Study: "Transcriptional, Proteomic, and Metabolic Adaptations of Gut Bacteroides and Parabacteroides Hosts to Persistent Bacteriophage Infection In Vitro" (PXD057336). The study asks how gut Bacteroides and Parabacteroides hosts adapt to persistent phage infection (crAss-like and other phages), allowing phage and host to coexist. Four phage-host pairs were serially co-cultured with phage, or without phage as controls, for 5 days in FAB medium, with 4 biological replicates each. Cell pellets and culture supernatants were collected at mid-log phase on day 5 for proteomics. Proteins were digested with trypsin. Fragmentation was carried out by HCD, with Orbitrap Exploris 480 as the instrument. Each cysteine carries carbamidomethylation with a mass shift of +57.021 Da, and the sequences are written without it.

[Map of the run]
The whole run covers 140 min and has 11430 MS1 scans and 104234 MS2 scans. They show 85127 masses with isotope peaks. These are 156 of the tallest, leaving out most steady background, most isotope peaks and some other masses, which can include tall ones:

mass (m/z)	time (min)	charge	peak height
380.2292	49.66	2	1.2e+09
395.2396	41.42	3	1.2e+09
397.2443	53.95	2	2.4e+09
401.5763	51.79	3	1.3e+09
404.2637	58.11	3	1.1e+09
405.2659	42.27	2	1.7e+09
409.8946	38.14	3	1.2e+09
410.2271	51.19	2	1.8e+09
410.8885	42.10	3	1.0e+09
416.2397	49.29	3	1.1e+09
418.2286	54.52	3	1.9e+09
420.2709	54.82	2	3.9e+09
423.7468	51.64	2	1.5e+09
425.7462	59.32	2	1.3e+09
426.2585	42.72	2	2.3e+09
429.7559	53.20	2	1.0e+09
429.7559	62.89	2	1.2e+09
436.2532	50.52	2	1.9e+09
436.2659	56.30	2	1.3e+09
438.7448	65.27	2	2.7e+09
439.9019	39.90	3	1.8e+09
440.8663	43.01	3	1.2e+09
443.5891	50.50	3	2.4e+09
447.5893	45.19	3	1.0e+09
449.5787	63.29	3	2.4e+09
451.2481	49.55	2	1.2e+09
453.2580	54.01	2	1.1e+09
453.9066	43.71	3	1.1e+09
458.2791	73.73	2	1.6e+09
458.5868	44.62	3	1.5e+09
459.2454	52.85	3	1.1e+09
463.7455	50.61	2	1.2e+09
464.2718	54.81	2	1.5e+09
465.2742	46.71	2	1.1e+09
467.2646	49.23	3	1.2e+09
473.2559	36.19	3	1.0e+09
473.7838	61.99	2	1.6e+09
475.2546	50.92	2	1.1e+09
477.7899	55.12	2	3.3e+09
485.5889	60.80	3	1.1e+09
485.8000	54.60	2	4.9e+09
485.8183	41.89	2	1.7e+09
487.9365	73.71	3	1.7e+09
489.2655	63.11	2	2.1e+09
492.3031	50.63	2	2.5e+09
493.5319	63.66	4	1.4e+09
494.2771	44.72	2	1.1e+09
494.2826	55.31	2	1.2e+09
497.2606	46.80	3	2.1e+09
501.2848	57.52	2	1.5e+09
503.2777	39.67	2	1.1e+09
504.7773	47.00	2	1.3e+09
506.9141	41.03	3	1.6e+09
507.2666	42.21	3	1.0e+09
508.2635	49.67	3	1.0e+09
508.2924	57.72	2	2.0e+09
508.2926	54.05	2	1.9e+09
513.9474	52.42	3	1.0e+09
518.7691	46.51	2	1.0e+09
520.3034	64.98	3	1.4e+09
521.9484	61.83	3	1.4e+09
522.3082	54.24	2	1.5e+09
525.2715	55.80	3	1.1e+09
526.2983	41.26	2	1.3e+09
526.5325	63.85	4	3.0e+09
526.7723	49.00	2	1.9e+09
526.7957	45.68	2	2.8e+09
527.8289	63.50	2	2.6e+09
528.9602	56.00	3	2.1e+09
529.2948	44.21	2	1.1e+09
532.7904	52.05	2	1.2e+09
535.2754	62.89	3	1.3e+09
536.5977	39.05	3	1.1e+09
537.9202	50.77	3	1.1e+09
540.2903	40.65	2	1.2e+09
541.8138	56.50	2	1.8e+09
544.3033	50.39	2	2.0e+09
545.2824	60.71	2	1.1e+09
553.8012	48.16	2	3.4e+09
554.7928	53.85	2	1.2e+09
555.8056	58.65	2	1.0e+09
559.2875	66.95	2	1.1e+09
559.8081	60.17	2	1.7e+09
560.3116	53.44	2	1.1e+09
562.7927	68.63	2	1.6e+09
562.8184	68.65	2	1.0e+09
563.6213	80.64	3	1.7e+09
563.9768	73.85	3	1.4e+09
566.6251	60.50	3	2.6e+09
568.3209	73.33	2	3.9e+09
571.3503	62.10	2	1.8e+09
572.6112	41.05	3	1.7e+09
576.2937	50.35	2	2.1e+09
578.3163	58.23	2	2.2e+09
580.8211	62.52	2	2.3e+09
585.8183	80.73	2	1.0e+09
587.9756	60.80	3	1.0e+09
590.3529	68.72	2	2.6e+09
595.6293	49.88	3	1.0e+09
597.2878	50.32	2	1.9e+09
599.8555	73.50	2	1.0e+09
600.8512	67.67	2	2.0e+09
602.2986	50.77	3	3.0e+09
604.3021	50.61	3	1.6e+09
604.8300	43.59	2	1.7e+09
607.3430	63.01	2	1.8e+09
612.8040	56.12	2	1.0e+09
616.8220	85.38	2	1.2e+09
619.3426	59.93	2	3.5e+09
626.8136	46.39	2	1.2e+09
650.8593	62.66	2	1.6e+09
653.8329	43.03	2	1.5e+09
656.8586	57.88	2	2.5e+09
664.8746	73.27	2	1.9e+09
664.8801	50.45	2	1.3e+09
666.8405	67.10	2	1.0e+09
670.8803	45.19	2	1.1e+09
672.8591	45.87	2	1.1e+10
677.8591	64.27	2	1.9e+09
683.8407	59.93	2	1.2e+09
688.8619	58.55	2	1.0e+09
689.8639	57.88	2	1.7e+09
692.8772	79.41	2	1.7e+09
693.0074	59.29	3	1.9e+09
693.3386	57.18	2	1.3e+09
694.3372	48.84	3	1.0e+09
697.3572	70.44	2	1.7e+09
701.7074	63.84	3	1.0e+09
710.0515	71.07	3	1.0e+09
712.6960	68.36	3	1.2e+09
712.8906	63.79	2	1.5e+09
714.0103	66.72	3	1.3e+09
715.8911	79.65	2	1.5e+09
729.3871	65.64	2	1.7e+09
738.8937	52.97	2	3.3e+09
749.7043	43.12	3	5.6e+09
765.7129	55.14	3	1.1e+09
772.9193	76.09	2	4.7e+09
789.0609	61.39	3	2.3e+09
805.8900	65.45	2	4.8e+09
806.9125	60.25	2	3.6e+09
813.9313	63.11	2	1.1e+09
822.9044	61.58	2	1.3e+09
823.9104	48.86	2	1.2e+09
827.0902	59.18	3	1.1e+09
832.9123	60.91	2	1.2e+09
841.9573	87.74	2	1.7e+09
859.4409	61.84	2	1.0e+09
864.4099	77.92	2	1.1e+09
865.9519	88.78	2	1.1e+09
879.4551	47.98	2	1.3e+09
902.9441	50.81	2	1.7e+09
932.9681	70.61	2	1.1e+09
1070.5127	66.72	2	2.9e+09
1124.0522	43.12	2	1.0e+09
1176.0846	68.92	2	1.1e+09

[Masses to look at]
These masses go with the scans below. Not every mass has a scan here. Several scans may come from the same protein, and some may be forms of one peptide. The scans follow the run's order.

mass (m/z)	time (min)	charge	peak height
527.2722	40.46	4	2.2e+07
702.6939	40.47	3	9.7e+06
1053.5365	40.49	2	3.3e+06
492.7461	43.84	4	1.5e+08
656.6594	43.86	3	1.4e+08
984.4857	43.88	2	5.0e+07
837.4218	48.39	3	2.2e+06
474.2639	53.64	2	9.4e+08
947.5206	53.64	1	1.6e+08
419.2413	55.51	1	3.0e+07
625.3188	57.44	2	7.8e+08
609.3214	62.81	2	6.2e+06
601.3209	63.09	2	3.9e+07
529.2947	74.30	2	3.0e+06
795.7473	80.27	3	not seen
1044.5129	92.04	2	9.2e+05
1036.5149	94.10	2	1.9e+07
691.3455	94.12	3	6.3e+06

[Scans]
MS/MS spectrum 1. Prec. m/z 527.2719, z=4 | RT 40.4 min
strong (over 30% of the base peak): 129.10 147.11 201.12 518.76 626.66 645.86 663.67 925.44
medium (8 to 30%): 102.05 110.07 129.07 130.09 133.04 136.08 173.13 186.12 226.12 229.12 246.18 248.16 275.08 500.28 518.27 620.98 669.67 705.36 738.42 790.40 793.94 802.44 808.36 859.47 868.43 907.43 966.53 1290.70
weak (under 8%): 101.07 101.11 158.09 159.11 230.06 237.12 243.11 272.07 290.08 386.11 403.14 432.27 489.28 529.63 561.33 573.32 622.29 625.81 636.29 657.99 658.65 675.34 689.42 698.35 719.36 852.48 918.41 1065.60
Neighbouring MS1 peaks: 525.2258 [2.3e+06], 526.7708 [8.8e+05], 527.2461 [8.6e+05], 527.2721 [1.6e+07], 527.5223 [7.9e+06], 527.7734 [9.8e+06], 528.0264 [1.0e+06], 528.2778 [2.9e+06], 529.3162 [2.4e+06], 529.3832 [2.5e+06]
Matched peaks: [(147.11, "y1"), (248.16, "y2"), (432.27, "y4"), (561.33, "y5"), (689.42, "y6"), (852.48, "y7"), (966.53, "y8"), (1065.60, "y9"), (1290.70, "y11"), (645.86, "y11^2"), (738.42, "y13^2"), (802.44, "y14^2"), (859.47, "y15^2"), (573.32, "y15^3"), (626.66, "y16^3"), (669.67, "y17^3"), (229.12, "b2"), (129.10, "y1-H2O"), (130.09, "y1-NH3"), (793.94, "y14-NH3^2"), (201.12, "a2"), (226.12, "PQ internal"), (243.11, "NQ internal"), (272.07, "EC-H2O internal"), (275.08, "CN internal"), (290.08, "EC internal"), (403.14, "CNQ internal"), (101.07, "imm. Q"), (101.11, "imm. K"), (102.05, "imm. E"), (133.04, "imm. C(cam)"), (136.08, "imm. Y")]
Suggested sequence: VECNQGKPQVNYKEAITK (confident)
Further peaks fit a co-eluting peptide: KGYSEGWVK/2 at m/z 527.27, with b2 186.12, y2 246.18, y4 489.28, b6 622.29, y6 705.36, b7 808.36, b8 907.43, y8 925.44

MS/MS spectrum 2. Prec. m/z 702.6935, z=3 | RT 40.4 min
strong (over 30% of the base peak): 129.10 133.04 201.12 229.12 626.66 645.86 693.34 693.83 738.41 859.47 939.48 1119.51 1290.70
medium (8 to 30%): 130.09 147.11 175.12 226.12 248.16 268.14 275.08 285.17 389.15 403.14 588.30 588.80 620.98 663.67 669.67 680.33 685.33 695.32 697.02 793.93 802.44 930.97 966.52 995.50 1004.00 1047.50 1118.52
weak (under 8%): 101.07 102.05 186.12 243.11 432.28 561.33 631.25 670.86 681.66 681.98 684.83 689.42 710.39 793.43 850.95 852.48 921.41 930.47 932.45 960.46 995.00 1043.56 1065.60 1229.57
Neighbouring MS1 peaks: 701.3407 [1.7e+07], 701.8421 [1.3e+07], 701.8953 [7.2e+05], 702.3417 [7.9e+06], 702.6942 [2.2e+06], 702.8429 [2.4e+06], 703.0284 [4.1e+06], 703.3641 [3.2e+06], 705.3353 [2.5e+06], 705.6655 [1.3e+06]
Same neutral mass as scan 1, in a different charge state and at about the same time. Recurring here: scan 1's y9, y11, y11^2, y13^2, y14^2, y15^2, y16^3 and y17^3.
Matched peaks: [(147.11, "y1"), (248.16, "y2"), (432.28, "y4"), (689.42, "y6"), (852.48, "y7"), (966.52, "y8"), (1065.60, "y9"), (1290.70, "y11"), (645.86, "y11^2"), (738.41, "y13^2"), (802.44, "y14^2"), (859.47, "y15^2"), (939.48, "y16^2"), (626.66, "y16^3"), (1004.00, "y17^2"), (669.67, "y17^3"), (229.12, "b2"), (389.15, "b3"), (631.25, "b5"), (129.10, "y1-H2O"), (130.09, "y1-NH3"), (793.93, "y14-NH3^2"), (850.95, "y15-NH3^2"), (930.47, "y16-H2O^2"), (930.97, "y16-NH3^2"), (995.00, "y17-H2O^2"), (995.50, "y17-NH3^2"), (201.12, "a2"), (697.02, "precursor-NH3^3"), (186.12, "GK internal"), (226.12, "PQ internal"), (243.11, "NQ internal"), (275.08, "CN internal"), (403.14, "CNQ internal"), (101.07, "imm. Q"), (102.05, "imm. E"), (133.04, "imm. C(cam)")]
Suggested sequence: VECNQGKPQVNYKEAITK (confident)

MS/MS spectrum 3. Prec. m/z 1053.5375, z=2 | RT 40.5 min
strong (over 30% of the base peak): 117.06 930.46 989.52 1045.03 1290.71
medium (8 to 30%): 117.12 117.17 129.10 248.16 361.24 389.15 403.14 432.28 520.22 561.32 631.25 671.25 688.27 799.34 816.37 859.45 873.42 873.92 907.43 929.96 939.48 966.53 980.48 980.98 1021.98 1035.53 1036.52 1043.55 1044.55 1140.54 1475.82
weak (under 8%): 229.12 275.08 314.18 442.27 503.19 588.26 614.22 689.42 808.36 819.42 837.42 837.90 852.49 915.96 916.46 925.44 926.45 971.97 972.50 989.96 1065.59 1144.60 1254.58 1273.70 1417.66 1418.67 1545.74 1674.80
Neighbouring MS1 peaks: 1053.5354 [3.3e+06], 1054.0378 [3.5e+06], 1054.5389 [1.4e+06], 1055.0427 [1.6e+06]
Same neutral mass as scan 2, at another charge and at about the same time. Recurring here: scan 2's y2, y4, y6, y7, y8, y9, y11 and y16^2.
Matched peaks: [(248.16, "y2"), (361.24, "y3"), (432.28, "y4"), (561.32, "y5"), (689.42, "y6"), (852.49, "y7"), (966.53, "y8"), (1065.59, "y9"), (1290.71, "y11"), (1475.82, "y13"), (939.48, "y16^2"), (229.12, "b2"), (389.15, "b3"), (503.19, "b4"), (631.25, "b5"), (688.27, "b6"), (816.37, "b7"), (1140.54, "b10"), (1254.58, "b11"), (1417.66, "b12"), (1545.74, "b13"), (1674.80, "b14"), (837.90, "b14^2"), (873.42, "b15^2"), (929.96, "b16^2"), (980.48, "b17^2"), (129.10, "y1-H2O"), (930.46, "y16-H2O^2"), (614.22, "b5-NH3"), (671.25, "b6-NH3"), (799.34, "b7-NH3"), (971.97, "b17-NH3^2"), (1045.03, "precursor-NH3^2"), (275.08, "CN internal"), (314.18, "QGK internal"), (403.14, "CNQ internal"), (442.27, "KEAI internal"), (873.92, "b15^2 M+1"), (980.98, "b17^2 M+1"), (1418.67, "b12 M+1")]
Suggested sequence: VECNQGKPQVNYKEAITK (confident)

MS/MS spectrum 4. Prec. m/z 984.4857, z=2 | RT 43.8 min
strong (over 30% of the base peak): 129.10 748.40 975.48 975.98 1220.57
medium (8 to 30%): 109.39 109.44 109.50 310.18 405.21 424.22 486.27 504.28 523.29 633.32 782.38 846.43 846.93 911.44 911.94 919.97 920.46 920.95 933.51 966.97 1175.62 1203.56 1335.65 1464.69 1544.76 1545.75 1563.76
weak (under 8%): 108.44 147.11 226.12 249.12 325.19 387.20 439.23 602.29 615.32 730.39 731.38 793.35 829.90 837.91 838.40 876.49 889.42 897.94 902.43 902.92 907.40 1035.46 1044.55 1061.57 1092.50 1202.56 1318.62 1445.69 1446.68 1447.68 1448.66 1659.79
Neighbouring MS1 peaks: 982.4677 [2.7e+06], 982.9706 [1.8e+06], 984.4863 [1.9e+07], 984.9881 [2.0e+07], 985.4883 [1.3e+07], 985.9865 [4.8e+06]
Matched peaks: [(147.11, "y1"), (310.18, "y2"), (424.22, "y3"), (523.29, "y4"), (748.40, "y6"), (876.49, "y7"), (933.51, "y8"), (1061.57, "y9"), (1175.62, "y10"), (1335.65, "y11"), (1464.69, "y12"), (1563.76, "y13"), (782.38, "y13^2"), (846.43, "y14^2"), (919.97, "y15^2"), (405.21, "b3"), (504.28, "b4"), (633.32, "b5"), (793.35, "b6"), (907.40, "b7"), (1035.46, "b8"), (1220.57, "b10"), (1445.69, "b12"), (1544.76, "b13"), (829.90, "b14^2"), (911.44, "b15^2"), (129.10, "y1-H2O"), (731.38, "y6-NH3"), (1044.55, "y9-NH3"), (1318.62, "y11-NH3"), (1446.68, "y12-H2O"), (1545.75, "y13-H2O"), (837.91, "y14-NH3^2"), (387.20, "b3-H2O"), (486.27, "b4-H2O"), (615.32, "b5-H2O"), (1202.56, "b10-H2O"), (902.43, "b15-H2O^2"), (902.92, "b15-NH3^2"), (249.12, "a2"), (975.48, "precursor-H2O^2"), (975.98, "precursor-NH3^2"), (226.12, "PQ internal"), (325.19, "PQV internal"), (439.23, "PQVN internal"), (602.29, "PQVNY internal"), (846.93, "y14^2 M+1"), (911.94, "b15^2 M+1"), (920.46, "y15^2 M+1"), (1203.56, "b10-H2O M+1"), (1447.68, "y12-H2O M+1")]
Suggested sequence: EFKVECNQGKPQVNYK (confident)

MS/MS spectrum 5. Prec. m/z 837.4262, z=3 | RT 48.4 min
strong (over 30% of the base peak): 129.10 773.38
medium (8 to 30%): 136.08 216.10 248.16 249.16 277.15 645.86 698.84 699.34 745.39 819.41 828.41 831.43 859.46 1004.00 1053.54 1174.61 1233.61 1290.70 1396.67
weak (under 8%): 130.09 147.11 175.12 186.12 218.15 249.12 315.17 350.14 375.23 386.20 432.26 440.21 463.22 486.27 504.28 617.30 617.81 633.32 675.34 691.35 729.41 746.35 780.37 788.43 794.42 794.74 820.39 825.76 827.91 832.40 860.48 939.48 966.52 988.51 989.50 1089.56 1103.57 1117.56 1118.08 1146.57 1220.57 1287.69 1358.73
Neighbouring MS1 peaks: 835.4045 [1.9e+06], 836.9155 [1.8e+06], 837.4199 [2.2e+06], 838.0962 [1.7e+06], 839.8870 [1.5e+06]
Compared with scan 3, the neutral mass is about 404.20 Da heavier. Shared peaks include that scan's y2, y8, y11 and y16^2. Shifted by that mass: scan 3's b2 to 633.32 (b5 here), b7 to 1220.57 (b10 here).
Matched peaks: [(147.11, "y1"), (248.16, "y2"), (966.52, "y8"), (1290.70, "y11"), (645.86, "y11^2"), (859.46, "y15^2"), (939.48, "y16^2"), (1004.00, "y17^2"), (1053.54, "y18^2"), (745.39, "y19^3"), (504.28, "b4"), (633.32, "b5"), (1220.57, "b10"), (129.10, "y1-H2O"), (130.09, "y1-NH3"), (729.41, "y13-H2O^2"), (486.27, "b4-H2O"), (249.12, "a2"), (831.43, "precursor-H2O^3"), (136.08, "imm. Y")]
Suggested sequence: EFKVECNQGKPQVNYKEAITK (probable)

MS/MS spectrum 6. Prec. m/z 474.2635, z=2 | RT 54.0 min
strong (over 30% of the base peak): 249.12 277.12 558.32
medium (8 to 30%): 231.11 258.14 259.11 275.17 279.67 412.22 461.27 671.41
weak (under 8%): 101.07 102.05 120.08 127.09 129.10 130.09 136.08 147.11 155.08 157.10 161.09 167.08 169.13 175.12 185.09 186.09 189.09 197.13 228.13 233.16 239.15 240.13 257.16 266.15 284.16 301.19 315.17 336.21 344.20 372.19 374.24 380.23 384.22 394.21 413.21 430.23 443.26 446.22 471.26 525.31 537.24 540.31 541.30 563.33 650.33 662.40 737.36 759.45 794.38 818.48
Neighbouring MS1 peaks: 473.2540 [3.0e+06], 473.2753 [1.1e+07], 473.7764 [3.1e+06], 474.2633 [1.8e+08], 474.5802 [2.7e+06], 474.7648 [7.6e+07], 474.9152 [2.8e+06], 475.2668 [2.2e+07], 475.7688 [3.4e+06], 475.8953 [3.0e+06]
Matched peaks: [(147.11, "y1"), (275.17, "y2"), (374.24, "y3"), (461.27, "y4"), (558.32, "y5"), (279.67, "y5^2"), (671.41, "y6"), (336.21, "y6^2"), (818.48, "y7"), (277.12, "b2"), (129.10, "y1-H2O"), (130.09, "y1-NH3"), (257.16, "y2-H2O"), (258.14, "y2-NH3"), (443.26, "y4-H2O"), (540.31, "y5-H2O"), (541.30, "y5-NH3"), (259.11, "b2-H2O"), (372.19, "b3-H2O"), (102.05, "a1"), (249.12, "a2"), (157.10, "PS-CO internal"), (167.08, "PS-H2O internal"), (185.09, "PS internal"), (228.13, "VQ internal"), (266.15, "PSV-H2O internal"), (284.16, "PSV internal"), (315.17, "SVQ internal"), (412.22, "PSVQ internal"), (101.07, "imm. Q"), (120.08, "imm. F"), (186.09, "PS internal M+1")]
Suggested sequence: EFIPSVQK (confident)

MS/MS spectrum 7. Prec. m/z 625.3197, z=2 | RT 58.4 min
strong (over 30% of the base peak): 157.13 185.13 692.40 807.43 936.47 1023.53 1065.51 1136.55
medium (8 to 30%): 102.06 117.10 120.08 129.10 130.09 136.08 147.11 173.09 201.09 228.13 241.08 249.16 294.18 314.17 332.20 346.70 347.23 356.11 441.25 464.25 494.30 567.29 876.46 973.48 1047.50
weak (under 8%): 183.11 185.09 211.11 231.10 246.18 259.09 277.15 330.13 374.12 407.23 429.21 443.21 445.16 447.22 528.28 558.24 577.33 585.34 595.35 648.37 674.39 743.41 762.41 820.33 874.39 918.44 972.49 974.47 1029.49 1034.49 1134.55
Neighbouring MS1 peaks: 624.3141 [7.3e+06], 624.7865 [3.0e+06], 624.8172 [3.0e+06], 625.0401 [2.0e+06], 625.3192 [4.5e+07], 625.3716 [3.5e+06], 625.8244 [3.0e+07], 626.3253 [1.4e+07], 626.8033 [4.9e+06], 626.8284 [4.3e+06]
Matched peaks: [(147.11, "y1"), (246.18, "y2"), (494.30, "y4"), (595.35, "y5"), (692.40, "y6"), (346.70, "y6^2"), (807.43, "y7"), (936.47, "y8"), (1065.51, "y9"), (1136.55, "y10"), (185.13, "b2"), (314.17, "b3"), (443.21, "b4"), (558.24, "b5"), (129.10, "y1-H2O"), (130.09, "y1-NH3"), (577.33, "y5-H2O"), (674.39, "y6-H2O"), (1047.50, "y9-H2O"), (157.13, "a2"), (173.09, "AE-CO internal"), (201.09, "AE internal"), (231.10, "EE-CO internal"), (241.08, "EE-H2O internal"), (259.09, "EE internal"), (330.13, "AEE internal"), (356.11, "EED-H2O internal"), (374.12, "EED internal"), (445.16, "AEED internal"), (447.22, "PTFT internal"), (102.06, "imm. E"), (120.08, "imm. F")]
Suggested sequence: LAEEDPTFTVK (confident)

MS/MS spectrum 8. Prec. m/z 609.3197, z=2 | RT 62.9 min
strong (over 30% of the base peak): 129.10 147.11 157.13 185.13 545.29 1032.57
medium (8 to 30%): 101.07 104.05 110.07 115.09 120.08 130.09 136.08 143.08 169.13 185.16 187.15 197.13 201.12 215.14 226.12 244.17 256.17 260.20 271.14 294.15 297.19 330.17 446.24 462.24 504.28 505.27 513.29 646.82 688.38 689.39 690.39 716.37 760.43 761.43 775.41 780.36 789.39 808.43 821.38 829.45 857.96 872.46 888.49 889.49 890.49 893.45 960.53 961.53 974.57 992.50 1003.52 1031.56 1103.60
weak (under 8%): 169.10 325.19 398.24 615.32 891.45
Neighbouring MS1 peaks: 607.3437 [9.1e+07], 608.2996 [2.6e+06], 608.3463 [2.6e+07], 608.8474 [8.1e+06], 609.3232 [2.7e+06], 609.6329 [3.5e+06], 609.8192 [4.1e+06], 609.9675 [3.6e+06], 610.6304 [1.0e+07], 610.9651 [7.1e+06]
Matched peaks: [(147.11, "y1"), (294.15, "y2"), (504.28, "y4"), (780.36, "y6"), (893.45, "y7"), (992.50, "y8"), (545.29, "y9^2"), (226.12, "b3"), (325.19, "b4"), (129.10, "y1-H2O"), (130.09, "y1-NH3"), (615.32, "y5-H2O"), (716.37, "y6-CH4SO"), (829.45, "y7-CH4SO"), (513.29, "y9-CH4SO^2"), (101.07, "a2"), (297.19, "a4"), (104.05, "imm. M")]
Suggested sequence: AGPVLM(+15.99)EPIM(+15.99)K (confident)
Further peaks fit a co-eluting peptide: TLDISAVSFHK/2 at m/z 609.33, with b2 215.14, b3 330.17, y6 688.38, y7 775.41, y9 1003.52

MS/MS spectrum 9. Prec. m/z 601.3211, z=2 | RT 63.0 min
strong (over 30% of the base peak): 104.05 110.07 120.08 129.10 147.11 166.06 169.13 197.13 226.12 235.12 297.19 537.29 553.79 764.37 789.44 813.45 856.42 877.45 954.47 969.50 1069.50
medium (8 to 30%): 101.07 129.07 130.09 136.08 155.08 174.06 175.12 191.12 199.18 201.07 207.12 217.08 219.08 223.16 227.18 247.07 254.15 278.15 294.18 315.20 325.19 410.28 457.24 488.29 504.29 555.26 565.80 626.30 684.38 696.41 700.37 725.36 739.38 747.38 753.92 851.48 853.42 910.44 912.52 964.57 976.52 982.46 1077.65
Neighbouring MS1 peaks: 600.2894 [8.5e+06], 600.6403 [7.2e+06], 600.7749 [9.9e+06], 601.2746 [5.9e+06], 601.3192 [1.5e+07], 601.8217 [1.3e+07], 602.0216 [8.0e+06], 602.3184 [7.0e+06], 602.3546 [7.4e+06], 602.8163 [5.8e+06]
Compared with scan 8, this peptide measures about 16.00 Da lighter. Shared peaks include that scan's b3, b4 and y1. Shifted by that mass: that scan's y2 to 278.15, y4 to 488.29, y6 to 764.37, y7 to 877.45, y8 to 976.52.
Matched peaks: [(147.11, "y1"), (278.15, "y2"), (488.29, "y4"), (764.37, "y6"), (877.45, "y7"), (976.52, "y8"), (537.29, "y9^2"), (565.80, "y10^2"), (129.07, "b2"), (226.12, "b3"), (325.19, "b4"), (129.10, "y1-H2O"), (130.09, "y1-NH3"), (700.37, "y6-CH4SO"), (813.45, "y7-CH4SO"), (912.52, "y8-CH4SO"), (101.07, "a2"), (297.19, "a4"), (254.15, "GPV internal"), (104.05, "imm. M")]
Suggested sequence: AGPVLM(+15.99)EPIMK (probable); alternatively AGPVLMEPIM(+15.99)K (unlikely)
Further peaks fit a co-eluting peptide: MDGGTLANYMK/2 at m/z 600.77, with b2 247.07, y4 555.26, y5 626.30, y6 739.38, y9 954.47, y10 1069.50

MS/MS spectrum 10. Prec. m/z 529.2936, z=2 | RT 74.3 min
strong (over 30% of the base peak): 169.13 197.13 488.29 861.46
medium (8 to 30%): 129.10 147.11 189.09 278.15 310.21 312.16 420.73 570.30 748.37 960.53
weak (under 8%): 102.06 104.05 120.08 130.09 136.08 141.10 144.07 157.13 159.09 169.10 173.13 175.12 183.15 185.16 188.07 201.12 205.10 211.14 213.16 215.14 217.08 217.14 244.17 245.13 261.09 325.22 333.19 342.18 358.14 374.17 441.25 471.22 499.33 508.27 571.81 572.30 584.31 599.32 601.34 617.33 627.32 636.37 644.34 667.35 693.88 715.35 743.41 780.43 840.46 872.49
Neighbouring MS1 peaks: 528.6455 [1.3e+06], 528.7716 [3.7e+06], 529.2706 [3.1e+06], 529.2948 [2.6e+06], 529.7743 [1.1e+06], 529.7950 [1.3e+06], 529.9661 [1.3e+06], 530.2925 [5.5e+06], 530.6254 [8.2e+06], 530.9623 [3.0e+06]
Against scan 9, this peptide measures about 144.06 Da lighter. Shared peaks include scan 9's y1, y2 and y4.
Matched peaks: [(147.11, "y1"), (278.15, "y2"), (488.29, "y4"), (617.33, "y5"), (748.37, "y6"), (861.46, "y7"), (960.53, "y8"), (197.13, "b2"), (310.21, "b3"), (441.25, "b4"), (570.30, "b5"), (667.35, "b6"), (780.43, "b7"), (129.10, "y1-H2O"), (130.09, "y1-NH3"), (599.32, "y5-H2O"), (169.13, "a2"), (183.15, "PI-CO internal"), (185.16, "VL-CO internal"), (211.14, "PI internal"), (213.16, "VL internal"), (217.14, "LM-CO internal"), (245.13, "LM internal"), (261.09, "ME internal"), (342.18, "PIM internal"), (358.14, "MEP internal"), (374.17, "LME internal"), (471.22, "LMEP internal"), (102.06, "imm. E"), (104.05, "imm. M")]
Suggested sequence: PVLMEPIMK (confident)

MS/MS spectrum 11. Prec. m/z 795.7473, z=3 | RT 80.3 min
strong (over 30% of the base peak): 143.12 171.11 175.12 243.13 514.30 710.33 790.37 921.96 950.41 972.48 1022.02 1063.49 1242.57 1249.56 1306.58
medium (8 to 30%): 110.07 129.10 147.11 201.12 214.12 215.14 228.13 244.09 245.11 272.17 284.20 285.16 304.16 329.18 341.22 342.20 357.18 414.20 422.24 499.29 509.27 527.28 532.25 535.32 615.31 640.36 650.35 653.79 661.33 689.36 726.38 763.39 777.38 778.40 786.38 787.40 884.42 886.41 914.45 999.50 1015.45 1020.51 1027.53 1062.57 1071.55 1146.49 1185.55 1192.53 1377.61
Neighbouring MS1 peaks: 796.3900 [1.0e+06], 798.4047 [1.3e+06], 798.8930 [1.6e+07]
Matched peaks: [(175.12, "y1"), (921.96, "y16^2"), (972.48, "y17^2"), (1022.02, "y18^2"), (1071.55, "y19^2"), (243.13, "b2"), (342.20, "b3"), (215.14, "a2")]
Suggested sequence: LEVVTPEENMGDVIGDLNKRR picked at isotope +1 (probable)

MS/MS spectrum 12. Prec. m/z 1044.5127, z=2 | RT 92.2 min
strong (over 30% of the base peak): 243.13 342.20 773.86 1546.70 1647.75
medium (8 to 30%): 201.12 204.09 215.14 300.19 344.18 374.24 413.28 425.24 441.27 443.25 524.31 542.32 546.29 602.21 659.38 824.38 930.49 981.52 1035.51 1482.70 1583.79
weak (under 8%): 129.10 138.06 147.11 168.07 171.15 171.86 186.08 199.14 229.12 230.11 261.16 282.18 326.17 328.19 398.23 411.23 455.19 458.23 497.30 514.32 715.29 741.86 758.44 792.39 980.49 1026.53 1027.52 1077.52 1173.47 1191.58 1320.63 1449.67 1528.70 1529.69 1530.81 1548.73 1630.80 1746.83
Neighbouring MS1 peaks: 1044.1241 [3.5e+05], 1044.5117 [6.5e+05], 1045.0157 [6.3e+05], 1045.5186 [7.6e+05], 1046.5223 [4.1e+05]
Matched peaks: [(147.11, "y1"), (261.16, "y2"), (374.24, "y3"), (546.29, "y5"), (659.38, "y6"), (758.44, "y7"), (930.49, "y9"), (1077.52, "y10"), (1191.58, "y11"), (1320.63, "y12"), (1449.67, "y13"), (1546.70, "y14"), (773.86, "y14^2"), (1647.75, "y15"), (824.38, "y15^2"), (1746.83, "y16"), (243.13, "b2"), (342.20, "b3"), (441.27, "b4"), (542.32, "b5"), (129.10, "y1-H2O"), (1482.70, "y14-CH4SO"), (1528.70, "y14-H2O"), (1529.69, "y14-NH3"), (741.86, "y14-CH4SO^2"), (524.31, "b5-H2O"), (215.14, "a2"), (413.28, "a4"), (514.32, "a5"), (1035.51, "precursor-H2O^2"), (171.15, "VV-CO internal"), (199.14, "VV internal"), (201.12, "VT internal"), (229.12, "EV internal"), (282.18, "VVT-H2O internal"), (300.19, "VVT internal"), (328.19, "EVV internal")]
Suggested sequence: LEVVTPEENM(+15.99)GDVIGDLNK (confident)

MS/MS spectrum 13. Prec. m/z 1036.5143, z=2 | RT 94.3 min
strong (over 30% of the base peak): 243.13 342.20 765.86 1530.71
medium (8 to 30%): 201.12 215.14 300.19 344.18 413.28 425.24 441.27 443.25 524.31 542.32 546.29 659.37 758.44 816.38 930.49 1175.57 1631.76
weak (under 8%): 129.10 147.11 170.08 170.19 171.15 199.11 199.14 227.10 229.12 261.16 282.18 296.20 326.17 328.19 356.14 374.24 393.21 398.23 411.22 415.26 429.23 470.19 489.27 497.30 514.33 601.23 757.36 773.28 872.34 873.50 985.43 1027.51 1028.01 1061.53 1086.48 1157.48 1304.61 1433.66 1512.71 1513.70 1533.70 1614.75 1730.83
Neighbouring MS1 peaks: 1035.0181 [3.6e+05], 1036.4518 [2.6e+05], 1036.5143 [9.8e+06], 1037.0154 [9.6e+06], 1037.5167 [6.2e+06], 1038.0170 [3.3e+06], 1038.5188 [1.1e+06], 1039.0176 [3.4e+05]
Relative to scan 12, the neutral mass is about 16.00 Da lighter. The peaks in common include that scan's b5, y1, y2, y3, y5, y6, y7 and y9. Moved by the same mass: that scan's y10 to 1061.53, y11 to 1175.57, y12 to 1304.61, y13 to 1433.66, y14 to 1530.71.
Matched peaks: [(147.11, "y1"), (261.16, "y2"), (374.24, "y3"), (489.27, "y4"), (546.29, "y5"), (659.37, "y6"), (758.44, "y7"), (930.49, "y9"), (1061.53, "y10"), (1175.57, "y11"), (1304.61, "y12"), (1433.66, "y13"), (1530.71, "y14"), (765.86, "y14^2"), (1631.76, "y15"), (816.38, "y15^2"), (1730.83, "y16"), (243.13, "b2"), (342.20, "b3"), (441.27, "b4"), (542.32, "b5"), (129.10, "y1-H2O"), (1513.70, "y14-NH3"), (524.31, "b5-H2O"), (215.14, "a2"), (413.28, "a4"), (514.33, "a5"), (1027.51, "precursor-H2O^2"), (1028.01, "precursor-NH3^2"), (171.15, "VV-CO internal"), (199.11, "TP internal"), (199.14, "VV internal"), (201.12, "VT internal"), (227.10, "PE internal"), (229.12, "EV internal"), (282.18, "VVT-H2O internal"), (300.19, "VVT internal"), (328.19, "EVV internal"), (429.23, "EVVT internal"), (470.19, "PEEN internal"), (601.23, "PEENM internal")]
Suggested sequence: LEVVTPEENMGDVIGDLNK (confident)

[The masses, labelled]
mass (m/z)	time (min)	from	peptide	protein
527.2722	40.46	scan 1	VECNQGKPQVNYKEAITK	fusA
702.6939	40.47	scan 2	VECNQGKPQVNYKEAITK	fusA
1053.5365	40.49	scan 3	VECNQGKPQVNYKEAITK	fusA
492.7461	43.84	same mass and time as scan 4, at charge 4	EFKVECNQGKPQVNYK	fusA
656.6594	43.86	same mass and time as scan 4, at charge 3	EFKVECNQGKPQVNYK	fusA
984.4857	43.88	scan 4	EFKVECNQGKPQVNYK	fusA
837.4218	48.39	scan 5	EFKVECNQGKPQVNYKEAITK	fusA
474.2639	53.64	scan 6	EFIPSVQK	fusA
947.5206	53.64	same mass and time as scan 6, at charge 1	EFIPSVQK	fusA
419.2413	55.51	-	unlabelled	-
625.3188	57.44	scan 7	LAEEDPTFTVK	fusA
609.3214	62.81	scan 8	AGPVLM(+15.99)EPIM(+15.99)K	fusA
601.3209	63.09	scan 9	AGPVLM(+15.99)EPIMK (site uncertain)	fusA
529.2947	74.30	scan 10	PVLMEPIMK	fusA
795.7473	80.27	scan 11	LEVVTPEENMGDVIGDLNKRR picked at isotope +1	fusA
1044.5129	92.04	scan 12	LEVVTPEENM(+15.99)GDVIGDLNK	fusA
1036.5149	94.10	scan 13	LEVVTPEENMGDVIGDLNK	fusA
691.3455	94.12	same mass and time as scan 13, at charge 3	LEVVTPEENMGDVIGDLNK	fusA

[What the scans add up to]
- Scans 1, 2, 3, 4, 5, 6, 7, 8, 9, 10, 11, 12 and 13: 9 peptides of Elongation factor G (fusA, Q8A474, Bacteroides thetaiotaomicron). These scans cover residues 434-444, 472-492, 543-550 and 603-634 of its 705 residues.